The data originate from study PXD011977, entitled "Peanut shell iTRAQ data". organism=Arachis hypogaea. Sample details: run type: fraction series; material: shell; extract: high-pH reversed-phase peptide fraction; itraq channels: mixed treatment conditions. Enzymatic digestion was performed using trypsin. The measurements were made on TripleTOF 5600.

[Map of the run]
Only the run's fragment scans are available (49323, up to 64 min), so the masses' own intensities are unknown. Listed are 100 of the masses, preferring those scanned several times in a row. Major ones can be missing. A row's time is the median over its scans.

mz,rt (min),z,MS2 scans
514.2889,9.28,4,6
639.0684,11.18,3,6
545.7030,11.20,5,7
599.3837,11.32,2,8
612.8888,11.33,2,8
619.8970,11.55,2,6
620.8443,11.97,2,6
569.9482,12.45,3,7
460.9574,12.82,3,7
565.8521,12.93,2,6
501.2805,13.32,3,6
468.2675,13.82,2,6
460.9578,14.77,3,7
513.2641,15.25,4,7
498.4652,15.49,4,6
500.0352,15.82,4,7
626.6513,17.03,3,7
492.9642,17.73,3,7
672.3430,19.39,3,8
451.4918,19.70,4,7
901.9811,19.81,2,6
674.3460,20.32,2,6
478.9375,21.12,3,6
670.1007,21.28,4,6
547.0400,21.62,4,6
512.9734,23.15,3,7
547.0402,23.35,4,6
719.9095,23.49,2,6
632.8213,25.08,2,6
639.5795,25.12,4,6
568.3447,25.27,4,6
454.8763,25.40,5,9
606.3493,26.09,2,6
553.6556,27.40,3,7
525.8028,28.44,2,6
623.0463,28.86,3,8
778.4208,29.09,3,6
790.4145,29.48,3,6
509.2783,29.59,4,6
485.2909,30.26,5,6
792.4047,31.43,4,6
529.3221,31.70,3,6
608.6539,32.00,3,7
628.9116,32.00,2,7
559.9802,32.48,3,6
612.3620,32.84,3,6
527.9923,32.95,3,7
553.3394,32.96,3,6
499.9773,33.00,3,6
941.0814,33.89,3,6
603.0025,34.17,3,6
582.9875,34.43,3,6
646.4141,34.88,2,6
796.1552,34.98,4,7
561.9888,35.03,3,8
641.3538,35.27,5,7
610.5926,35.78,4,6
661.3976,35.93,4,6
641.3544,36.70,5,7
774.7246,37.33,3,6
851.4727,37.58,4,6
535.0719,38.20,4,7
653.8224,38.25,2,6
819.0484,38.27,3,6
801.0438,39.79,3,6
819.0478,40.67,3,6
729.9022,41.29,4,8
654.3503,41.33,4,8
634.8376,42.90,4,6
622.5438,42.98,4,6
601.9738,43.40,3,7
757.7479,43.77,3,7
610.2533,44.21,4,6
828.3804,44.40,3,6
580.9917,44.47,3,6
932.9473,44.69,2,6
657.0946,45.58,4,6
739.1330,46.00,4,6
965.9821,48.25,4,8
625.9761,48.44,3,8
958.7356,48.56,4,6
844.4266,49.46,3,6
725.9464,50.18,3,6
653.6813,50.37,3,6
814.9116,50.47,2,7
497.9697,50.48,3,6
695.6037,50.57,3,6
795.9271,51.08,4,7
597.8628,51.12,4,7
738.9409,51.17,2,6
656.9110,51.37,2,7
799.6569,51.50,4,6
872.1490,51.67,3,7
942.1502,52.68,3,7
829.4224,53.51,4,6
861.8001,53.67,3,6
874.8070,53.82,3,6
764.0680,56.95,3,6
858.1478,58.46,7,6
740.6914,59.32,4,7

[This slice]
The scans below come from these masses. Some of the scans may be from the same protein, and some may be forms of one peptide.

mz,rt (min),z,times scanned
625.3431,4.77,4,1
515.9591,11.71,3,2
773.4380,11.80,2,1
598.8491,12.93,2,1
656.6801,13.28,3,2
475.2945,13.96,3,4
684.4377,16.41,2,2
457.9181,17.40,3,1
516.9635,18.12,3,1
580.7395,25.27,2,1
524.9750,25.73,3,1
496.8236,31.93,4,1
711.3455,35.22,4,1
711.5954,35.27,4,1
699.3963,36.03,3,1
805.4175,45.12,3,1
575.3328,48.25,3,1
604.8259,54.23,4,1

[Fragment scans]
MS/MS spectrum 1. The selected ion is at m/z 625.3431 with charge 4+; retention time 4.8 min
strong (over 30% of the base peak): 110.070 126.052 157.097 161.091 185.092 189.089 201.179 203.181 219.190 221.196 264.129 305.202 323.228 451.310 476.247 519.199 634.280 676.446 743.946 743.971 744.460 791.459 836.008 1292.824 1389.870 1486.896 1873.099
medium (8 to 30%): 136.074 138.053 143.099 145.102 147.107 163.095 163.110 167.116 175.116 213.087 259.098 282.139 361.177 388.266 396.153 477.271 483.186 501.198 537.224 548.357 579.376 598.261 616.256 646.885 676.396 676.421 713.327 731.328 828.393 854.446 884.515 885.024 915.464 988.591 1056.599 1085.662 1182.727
Ions assigned:
  161.091 a2
  189.089 b2
  451.310 y1
  519.199 b6-H2O
  537.224 b6
  579.376 y2
  616.256 b7-H2O
  634.280 b7
  676.421 y3
  731.328 b8
  743.971 y8++
  836.008 y10++
  1292.824 y6
  1389.870 y7
  1486.896 y8
Possible identities: {"TSSSSSPPPPSPPPSK(itraq8)PQK(itraq8)": "99%"}

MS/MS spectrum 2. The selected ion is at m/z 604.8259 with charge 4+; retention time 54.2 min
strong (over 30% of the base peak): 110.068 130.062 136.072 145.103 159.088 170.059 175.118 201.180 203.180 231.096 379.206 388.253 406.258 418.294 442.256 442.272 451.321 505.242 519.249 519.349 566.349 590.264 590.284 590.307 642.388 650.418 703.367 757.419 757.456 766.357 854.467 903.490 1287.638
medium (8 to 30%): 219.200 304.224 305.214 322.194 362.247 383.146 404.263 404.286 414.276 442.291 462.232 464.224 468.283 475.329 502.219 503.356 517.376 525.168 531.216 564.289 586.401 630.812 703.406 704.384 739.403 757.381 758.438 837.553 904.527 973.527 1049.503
Ions assigned:
  175.118 y1
  305.214 tag ion
  379.206 b4++
  414.276 a1
  442.272 b1
  462.232 y4
  502.219 y5-NH3
  519.249 y5
  531.216 int. PFGNN(deam)
  590.284 y6
  642.388 b3
  703.367 y7
  739.403 b4-H2O
  757.419 b4
  854.467 b5
  903.490 y9
  1287.638 b9
Possible identities: {"(itraq8)-HLSDPFGNN(deam)LLTVIAGSAER": "45%", "(itraq8)-HLSDPFGN(deam)NLLTVIAGSAER": "30%", "(itraq8)-HLSDPFGNNLLTVIAGSAER isolated at M+1": "15%"}
The extra dalton could be deamidation or an isotope peak.

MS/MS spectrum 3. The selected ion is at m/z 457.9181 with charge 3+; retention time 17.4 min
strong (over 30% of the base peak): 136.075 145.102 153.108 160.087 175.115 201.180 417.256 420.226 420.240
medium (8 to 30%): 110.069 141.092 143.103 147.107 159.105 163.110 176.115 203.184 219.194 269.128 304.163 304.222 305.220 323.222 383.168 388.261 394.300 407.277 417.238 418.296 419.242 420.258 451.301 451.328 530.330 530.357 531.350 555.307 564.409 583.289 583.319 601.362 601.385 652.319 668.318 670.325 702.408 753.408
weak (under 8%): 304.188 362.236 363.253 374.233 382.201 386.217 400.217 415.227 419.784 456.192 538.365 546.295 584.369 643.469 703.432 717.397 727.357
Ions assigned:
  136.075 imm Y
  175.115 y1
  304.163 y2
  386.217 y7-H2O++
  400.217 y3-NH3
  417.238 y3
  420.240 b1
  530.330 y4
  555.307 a2
  583.289 b2
  601.362 y5
  652.319 b3-H2O
  670.325 b3
  702.408 y6
Possible identities: {"(itraq8)-DYSTAILER": "99%"}

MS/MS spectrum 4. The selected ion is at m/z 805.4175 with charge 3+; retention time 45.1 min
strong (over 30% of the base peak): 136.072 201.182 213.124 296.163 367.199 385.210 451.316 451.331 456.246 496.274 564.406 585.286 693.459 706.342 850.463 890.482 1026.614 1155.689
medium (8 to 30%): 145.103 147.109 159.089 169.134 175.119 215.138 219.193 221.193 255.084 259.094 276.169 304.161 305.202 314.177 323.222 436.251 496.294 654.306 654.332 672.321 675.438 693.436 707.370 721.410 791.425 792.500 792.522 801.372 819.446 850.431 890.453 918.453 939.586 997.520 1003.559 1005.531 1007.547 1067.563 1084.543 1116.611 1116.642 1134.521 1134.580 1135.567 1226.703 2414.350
Ions assigned:
  175.119 y1
  276.169 y2
  721.410 b4
  819.446 y7
  850.463 b5
  890.482 y8
  997.520 b6
  1084.543 b7
Possible identities: {"(itraq8)-SESLEFSPVENAIGMIETR isolated at M+1": "75%", "(itraq8)-SESLEFSPVEN(deam)AIGMIETR": "10%"}
The extra dalton could be deamidation or an isotope peak.

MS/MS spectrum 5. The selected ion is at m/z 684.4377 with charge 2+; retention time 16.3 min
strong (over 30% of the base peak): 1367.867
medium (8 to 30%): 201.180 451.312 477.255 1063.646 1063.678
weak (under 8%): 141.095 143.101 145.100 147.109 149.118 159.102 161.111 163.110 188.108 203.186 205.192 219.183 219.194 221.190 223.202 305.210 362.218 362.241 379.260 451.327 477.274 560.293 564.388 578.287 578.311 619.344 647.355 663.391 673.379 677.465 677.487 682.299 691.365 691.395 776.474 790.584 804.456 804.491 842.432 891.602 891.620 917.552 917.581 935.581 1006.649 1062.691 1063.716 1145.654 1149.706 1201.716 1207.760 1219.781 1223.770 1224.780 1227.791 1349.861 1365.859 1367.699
Ions assigned:
  362.241 b1
  451.312 y1
  477.255 b2
  560.293 b3-H2O
  578.311 b3
  673.379 b4-H2O
  677.487 y3
  691.395 b4
  790.584 y4
  804.491 b5
  891.620 y5
  917.552 b6
  1006.649 y6
  1367.867 p
Possible identities: {"(itraq8)-GDTILIK(itraq8)": "99%"}

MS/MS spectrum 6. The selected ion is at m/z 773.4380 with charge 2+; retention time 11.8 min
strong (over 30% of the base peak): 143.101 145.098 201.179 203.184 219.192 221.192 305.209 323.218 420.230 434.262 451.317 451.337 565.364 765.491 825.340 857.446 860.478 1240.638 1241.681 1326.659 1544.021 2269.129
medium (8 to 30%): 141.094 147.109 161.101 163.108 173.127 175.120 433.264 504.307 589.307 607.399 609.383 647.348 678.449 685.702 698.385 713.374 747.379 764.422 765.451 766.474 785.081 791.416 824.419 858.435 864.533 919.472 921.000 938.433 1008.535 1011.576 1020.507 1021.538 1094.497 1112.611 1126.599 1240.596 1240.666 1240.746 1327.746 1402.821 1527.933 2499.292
Ions assigned:
  434.262 b1
  451.317 y1
  609.383 y3
  764.422 p-H2O++
  824.419 b5
  919.472 b6-H2O
  1008.535 b7
  1011.576 y7
  1112.611 y8
Possible identities: {"(itraq8)-ETAMSIASK(itraq8)": "90%"}

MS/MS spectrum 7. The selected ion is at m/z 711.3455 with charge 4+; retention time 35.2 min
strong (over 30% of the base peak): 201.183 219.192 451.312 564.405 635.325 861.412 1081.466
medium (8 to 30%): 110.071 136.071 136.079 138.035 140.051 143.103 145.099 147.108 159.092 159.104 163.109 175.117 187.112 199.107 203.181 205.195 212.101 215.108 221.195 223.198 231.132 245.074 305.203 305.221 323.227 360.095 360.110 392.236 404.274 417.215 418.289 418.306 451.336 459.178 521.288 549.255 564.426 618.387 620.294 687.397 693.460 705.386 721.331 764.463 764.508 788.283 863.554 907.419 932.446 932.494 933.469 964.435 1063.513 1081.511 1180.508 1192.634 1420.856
Ions assigned:
  451.312 y1
  521.288 b2
  564.405 y2
  635.325 b3
  861.412 b5
  863.554 y5
  932.446 b6
  1063.513 b7
Possible identities: {"(itraq8)-SENPEAMDEDVVDDEVAEIK(itraq8)": "90%"}

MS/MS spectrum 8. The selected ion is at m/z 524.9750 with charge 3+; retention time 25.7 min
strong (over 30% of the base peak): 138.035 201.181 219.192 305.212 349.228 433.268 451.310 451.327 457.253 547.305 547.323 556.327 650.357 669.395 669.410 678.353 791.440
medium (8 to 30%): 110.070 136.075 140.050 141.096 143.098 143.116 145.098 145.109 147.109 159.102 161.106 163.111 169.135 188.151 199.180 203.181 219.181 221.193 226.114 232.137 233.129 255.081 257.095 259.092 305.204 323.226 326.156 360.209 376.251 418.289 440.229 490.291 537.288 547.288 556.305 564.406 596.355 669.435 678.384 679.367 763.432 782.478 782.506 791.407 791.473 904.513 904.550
Ions assigned:
  232.137 y2
  305.212 tag ion
  433.268 b1
  440.229 y4-NH3
  457.253 y4
  490.291 b2
  547.305 b3
  556.327 y5
  650.357 a4
  669.410 y6
  678.353 b4
  782.478 y7
  791.440 b5
  904.513 b6
Possible identities: {"(itraq8)-QGGMILIVPQGR": "99%"}

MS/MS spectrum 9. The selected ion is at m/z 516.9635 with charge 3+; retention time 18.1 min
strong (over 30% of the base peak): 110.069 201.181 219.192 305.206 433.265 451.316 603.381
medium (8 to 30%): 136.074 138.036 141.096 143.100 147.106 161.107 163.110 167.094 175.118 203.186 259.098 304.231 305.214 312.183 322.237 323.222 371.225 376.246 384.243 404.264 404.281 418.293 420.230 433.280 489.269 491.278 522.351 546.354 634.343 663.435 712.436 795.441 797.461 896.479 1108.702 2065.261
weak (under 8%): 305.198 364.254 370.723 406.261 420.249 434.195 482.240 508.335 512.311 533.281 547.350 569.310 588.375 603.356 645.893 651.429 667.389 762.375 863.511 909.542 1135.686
Ions assigned: nothing assigned
Possible identities: none found

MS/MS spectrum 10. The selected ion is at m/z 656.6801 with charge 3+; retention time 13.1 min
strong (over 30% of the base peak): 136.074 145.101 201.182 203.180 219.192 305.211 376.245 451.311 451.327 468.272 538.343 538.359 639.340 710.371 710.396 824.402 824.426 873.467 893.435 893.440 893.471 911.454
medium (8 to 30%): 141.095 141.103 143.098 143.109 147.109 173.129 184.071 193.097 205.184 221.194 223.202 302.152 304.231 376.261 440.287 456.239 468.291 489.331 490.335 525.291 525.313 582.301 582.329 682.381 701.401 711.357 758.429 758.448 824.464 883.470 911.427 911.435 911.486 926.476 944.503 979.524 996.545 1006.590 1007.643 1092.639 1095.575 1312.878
Ions assigned:
  136.074 imm Y
  305.211 tag ion
  440.287 a1
  451.311 y1
  468.272 b1
  525.291 b2
  538.343 y2
  582.329 b3
  639.340 b4
  682.381 a5
  701.401 y3
  710.371 b5
  758.429 y4
  824.426 b6
  873.467 y5
  893.440 b7-H2O
  911.454 b7
  926.476 y6-H2O
  944.503 y6
  1095.575 b9
Possible identities: {"(itraq8)-YGGGANSLADGYSK(itraq8)": "99%"}

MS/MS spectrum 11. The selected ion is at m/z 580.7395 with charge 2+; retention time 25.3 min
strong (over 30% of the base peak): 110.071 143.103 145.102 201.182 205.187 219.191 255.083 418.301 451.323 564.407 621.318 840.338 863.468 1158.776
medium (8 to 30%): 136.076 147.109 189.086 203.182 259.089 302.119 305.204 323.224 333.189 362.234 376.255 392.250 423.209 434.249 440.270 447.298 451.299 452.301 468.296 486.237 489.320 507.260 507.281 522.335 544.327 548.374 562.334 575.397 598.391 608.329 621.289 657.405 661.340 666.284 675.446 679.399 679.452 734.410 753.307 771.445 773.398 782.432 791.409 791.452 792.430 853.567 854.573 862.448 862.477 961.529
Ions assigned:
  333.189 y3
  666.284 y6
  753.307 y7
  840.338 y8
Possible identities: {"(ac)-MFSSSMDSAR": "65%"}

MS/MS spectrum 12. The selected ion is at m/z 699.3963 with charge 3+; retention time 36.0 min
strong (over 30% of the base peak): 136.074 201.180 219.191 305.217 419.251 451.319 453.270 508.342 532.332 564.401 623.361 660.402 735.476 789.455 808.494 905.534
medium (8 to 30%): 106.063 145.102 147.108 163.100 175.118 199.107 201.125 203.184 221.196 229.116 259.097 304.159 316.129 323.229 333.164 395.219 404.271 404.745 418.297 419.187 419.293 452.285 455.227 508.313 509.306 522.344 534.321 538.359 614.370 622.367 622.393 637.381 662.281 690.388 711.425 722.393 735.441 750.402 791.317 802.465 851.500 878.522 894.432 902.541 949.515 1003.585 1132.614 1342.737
Ions assigned:
  419.251 b1
  451.319 y1
  508.342 y2
  532.332 b2
  623.361 y3
  660.402 b3
  789.455 b4
  902.541 b5
  1003.585 b6
  1132.614 b7
  1342.737 b9-H2O
Possible identities: {"(itraq8)-NIQELTELDIDGK(itraq8)": "99%"}

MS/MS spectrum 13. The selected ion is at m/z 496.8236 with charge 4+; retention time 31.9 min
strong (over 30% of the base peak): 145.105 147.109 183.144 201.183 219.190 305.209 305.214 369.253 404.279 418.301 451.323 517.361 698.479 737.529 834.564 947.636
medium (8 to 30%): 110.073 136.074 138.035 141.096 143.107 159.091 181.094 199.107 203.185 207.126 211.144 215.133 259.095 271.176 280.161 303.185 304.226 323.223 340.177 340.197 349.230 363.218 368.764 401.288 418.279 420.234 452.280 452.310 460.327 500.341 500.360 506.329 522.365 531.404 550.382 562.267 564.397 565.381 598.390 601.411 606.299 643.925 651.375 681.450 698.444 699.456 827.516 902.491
Ions assigned:
  271.176 y2-NH3
  305.214 tag ion
  369.253 b1++
  401.288 y3
  500.360 y4
  601.411 y5
  643.925 b6++
  698.444 y6
  834.564 b2
  947.636 b3
Possible identities: {"(itraq8)-K(itraq8)PLPLEPTVLLR": "99%"}

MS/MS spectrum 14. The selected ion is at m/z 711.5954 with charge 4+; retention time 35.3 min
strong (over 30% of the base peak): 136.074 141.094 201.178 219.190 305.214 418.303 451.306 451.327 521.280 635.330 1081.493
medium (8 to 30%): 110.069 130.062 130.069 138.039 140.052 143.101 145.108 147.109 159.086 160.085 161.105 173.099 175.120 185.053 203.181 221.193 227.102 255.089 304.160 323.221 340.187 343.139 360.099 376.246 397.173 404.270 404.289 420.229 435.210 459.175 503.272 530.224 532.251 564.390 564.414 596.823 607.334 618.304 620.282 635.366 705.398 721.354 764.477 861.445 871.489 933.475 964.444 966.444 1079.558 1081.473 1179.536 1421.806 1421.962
Ions assigned:
  305.214 tag ion
  451.327 y1
  503.272 b2-H2O
  521.280 b2
  607.334 a3
  618.304 b3-NH3
  635.330 b3
  764.477 y4
Possible identities: {"(itraq8)-SENPEAMDEDVVDDEVAEIK(itraq8) isolated at M+1": "50%"}

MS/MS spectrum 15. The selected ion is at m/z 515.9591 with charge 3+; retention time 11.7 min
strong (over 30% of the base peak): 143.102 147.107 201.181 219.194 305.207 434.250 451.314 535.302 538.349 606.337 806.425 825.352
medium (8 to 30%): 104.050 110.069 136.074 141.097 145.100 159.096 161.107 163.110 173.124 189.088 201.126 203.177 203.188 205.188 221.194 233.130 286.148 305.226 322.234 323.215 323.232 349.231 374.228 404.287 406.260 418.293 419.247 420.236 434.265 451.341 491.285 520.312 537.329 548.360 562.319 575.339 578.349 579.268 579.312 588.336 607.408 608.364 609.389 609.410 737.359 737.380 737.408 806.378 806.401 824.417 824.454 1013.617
The same neutral mass as scan 6, in a different charge state and at about the same time. The peaks in common include that scan's b5, y1 and y3.
Ions assigned:
  406.260 a1
  434.250 b1
  451.314 y1
  535.302 b2
  538.349 y2
  578.349 a3
  588.336 b3-H2O
  606.337 b3
  609.389 y3
  737.380 b4
  806.401 b5-H2O
  824.417 b5
Possible identities: {"(itraq8)-ETAMSIASK(itraq8)": "99%"}

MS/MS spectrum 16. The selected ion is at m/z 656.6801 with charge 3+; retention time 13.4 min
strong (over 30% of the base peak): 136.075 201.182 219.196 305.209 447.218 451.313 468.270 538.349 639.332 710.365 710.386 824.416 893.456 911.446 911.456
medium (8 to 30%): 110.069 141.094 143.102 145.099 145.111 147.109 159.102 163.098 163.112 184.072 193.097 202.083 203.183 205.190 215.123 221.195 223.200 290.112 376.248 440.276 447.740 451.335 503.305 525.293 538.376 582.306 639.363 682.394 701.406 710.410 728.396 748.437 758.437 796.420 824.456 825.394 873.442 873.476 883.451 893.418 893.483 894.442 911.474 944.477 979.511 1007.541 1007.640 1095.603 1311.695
The same precursor as scan 10 and at about the same time. The peaks in common include that scan's b5, b6, b7, y1, y2, y3, y4 and y5.
Ions assigned:
  136.075 imm Y
  305.209 tag ion
  440.276 a1
  451.313 y1
  468.270 b1
  525.293 b2
  538.349 y2
  582.306 b3
  639.332 b4
  701.406 y3
  710.386 b5
  758.437 y4
  796.420 a6
  824.416 b6
  873.476 y5
  883.451 a7
  893.456 b7-H2O
  894.442 b7-NH3
  911.456 b7
  944.477 y6
  1311.695 y10-H2O
Possible identities: {"(itraq8)-YGGGANSLADGYSK(itraq8)": "99%"}

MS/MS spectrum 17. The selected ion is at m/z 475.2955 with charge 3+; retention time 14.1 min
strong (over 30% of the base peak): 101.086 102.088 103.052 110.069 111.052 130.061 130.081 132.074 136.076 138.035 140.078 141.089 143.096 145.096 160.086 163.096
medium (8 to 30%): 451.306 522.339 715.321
Ions assigned:
  136.076 imm Y
  451.306 b5++
Possible identities: {"(itraq8)-LRTLIYQGR": "45%"}

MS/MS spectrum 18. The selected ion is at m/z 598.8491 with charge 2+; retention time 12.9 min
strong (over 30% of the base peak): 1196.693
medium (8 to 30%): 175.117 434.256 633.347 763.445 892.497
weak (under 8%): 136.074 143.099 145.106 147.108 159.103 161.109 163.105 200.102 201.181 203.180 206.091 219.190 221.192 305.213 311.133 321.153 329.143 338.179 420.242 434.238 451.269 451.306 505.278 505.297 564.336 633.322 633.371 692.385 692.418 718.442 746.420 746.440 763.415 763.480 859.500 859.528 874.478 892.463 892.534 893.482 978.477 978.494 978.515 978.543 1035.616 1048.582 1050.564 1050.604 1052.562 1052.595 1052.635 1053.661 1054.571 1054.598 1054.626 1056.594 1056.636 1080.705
Ions assigned:
  136.074 imm Y
  175.117 y1
  305.213 tag ion
  321.153 y2-NH3
  338.179 y2
  434.238 y3-NH3
  434.256 b1
  451.269 y3
  505.297 b2
  633.347 b3
  692.418 y5
  718.442 a4
  746.420 y6-NH3
  746.440 b4
  763.445 y6
  859.528 b5
  1196.693 p
Possible identities: {"(itraq8)-EAQILYR": "99%"}

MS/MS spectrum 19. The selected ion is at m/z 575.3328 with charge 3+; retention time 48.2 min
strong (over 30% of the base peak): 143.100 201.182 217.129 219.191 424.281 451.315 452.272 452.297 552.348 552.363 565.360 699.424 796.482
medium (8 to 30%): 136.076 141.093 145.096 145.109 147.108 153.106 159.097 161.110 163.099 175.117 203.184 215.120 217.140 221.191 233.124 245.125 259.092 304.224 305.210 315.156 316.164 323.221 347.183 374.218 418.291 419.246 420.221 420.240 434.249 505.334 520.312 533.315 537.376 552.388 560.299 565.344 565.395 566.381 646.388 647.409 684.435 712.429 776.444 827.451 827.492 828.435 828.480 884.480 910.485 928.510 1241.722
Ions assigned:
  305.210 tag ion
  424.281 a1
  451.315 y1
  452.272 b1
  537.376 a2
  552.363 y2
  565.360 b2
  684.435 a3
  699.424 y3
  712.429 b3
  796.482 y4
  827.451 b4
  910.485 b5-H2O
  928.510 b5
Possible identities: {"(itraq8)-FLFDTPFTK(itraq8)": "99%"}

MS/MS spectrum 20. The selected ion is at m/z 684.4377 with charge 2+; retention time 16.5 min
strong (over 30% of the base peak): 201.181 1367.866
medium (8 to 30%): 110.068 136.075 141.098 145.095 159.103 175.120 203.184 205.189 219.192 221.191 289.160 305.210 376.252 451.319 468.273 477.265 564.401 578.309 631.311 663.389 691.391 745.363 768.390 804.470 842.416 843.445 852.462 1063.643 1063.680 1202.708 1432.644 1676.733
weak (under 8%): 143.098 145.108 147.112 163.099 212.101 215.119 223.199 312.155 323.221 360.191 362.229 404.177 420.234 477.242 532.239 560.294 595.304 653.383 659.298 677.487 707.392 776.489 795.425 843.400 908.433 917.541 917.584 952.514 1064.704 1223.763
The same precursor as scan 5 and at about the same time. Recurring here: scan 5's b2, b3, b4, y1 and y3.
Ions assigned:
  305.210 tag ion
  362.229 b1
  451.319 y1
  477.265 b2
  560.294 b3-H2O
  564.401 y2
  578.309 b3
  677.487 y3
  691.391 b4
  804.470 b5
  1367.866 p
Possible identities: {"(itraq8)-GDTILIK(itraq8)": "99%"}

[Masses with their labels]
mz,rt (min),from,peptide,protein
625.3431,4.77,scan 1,TSSSSSPPPPSPPPSK(itraq8)PQK(itraq8),Protein TIC110 (A0A444YBK8)
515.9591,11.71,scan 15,(itraq8)-ETAMSIASK(itraq8),Protein TIC110 (A0A444YBK8)
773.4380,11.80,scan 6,(itraq8)-ETAMSIASK(itraq8),Protein TIC110 (A0A444YBK8)
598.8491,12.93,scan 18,(itraq8)-EAQILYR,Protein TIC110 (A0A444YBK8)
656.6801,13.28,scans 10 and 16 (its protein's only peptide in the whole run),(itraq8)-YGGGANSLADGYSK(itraq8),Beta-galactosidase (A0A445BCW3) (rests on one peptide)
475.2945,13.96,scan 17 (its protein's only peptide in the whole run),(itraq8)-LRTLIYQGR (only a guess),"Uncharacterized protein (A0A445CM72), if the peptide is right (rests on one peptide)"
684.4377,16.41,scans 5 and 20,(itraq8)-GDTILIK(itraq8),Cell division cycle protein 48 (A0A445BWH0)
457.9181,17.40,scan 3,(itraq8)-DYSTAILER,Cell division cycle protein 48 (A0A445BWH0)
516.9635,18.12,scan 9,unknown,-
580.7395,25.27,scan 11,(ac)-MFSSSMDSAR (uncertain),"CBS domain-containing protein (A0A445ELY7), if the peptide is right"
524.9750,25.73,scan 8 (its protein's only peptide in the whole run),(itraq8)-QGGMILIVPQGR,DUF642 domain-containing protein (A0A444WWS2) (rests on one peptide)
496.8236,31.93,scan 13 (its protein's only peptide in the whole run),(itraq8)-K(itraq8)PLPLEPTVLLR,Purple acid phosphatase (A0A445BYH7) (rests on one peptide)
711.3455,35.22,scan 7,(itraq8)-SENPEAMDEDVVDDEVAEIK(itraq8),Cell division cycle protein 48 (A0A445BWH0)
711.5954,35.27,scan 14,(itraq8)-SENPEAMDEDVVDDEVAEIK(itraq8) isolated at M+1 (only a guess),"Cell division cycle protein 48 (A0A445BWH0), if the peptide is right"
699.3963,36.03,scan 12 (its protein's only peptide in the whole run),(itraq8)-NIQELTELDIDGK(itraq8),Phosphoinositide phosphatase SAC9 (A0A445DQQ3) (rests on one peptide)
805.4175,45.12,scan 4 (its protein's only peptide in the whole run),(itraq8)-SESLEFSPVENAIGMIETR isolated at M+1 (uncertain),Guanine nucleotide exchange factor SPIKE 1 (A0A444Z331) (rests on one peptide)
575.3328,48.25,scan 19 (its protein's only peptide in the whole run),(itraq8)-FLFDTPFTK(itraq8),Guanine nucleotide exchange factor SPIKE 1 (A0A444Z331) (rests on one peptide)
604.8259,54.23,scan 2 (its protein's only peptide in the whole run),(itraq8)-HLSDPFGNN(deam)LLTVIAGSAER (uncertain),"Chlorophyll a-b binding protein, chloroplastic (A0A444YY35) (rests on one peptide)"

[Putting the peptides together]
- Scans 1, 6, 15 and 18: 3 peptides of Protein TIC110 (Ahy_B07g087254, A0A444YBK8). These scans cover residues 45-63, 314-320 and 589-597 of its 1002 residues.
- Scans 3, 5, 7 and 20: 3 peptides of Cell division cycle protein 48 (Ahy_A08g039356, A0A445BWH0). These scans cover residues 16-24, 59-65 and 718-737 of its 806 residues. Scan 14 may belong here too.
- Scans 4 and 19: 2 peptides of Guanine nucleotide exchange factor SPIKE 1 (Ahy_B05g076306, A0A444Z331). These scans cover residues 1748-1756 and 1792-1810 of its 1930 residues.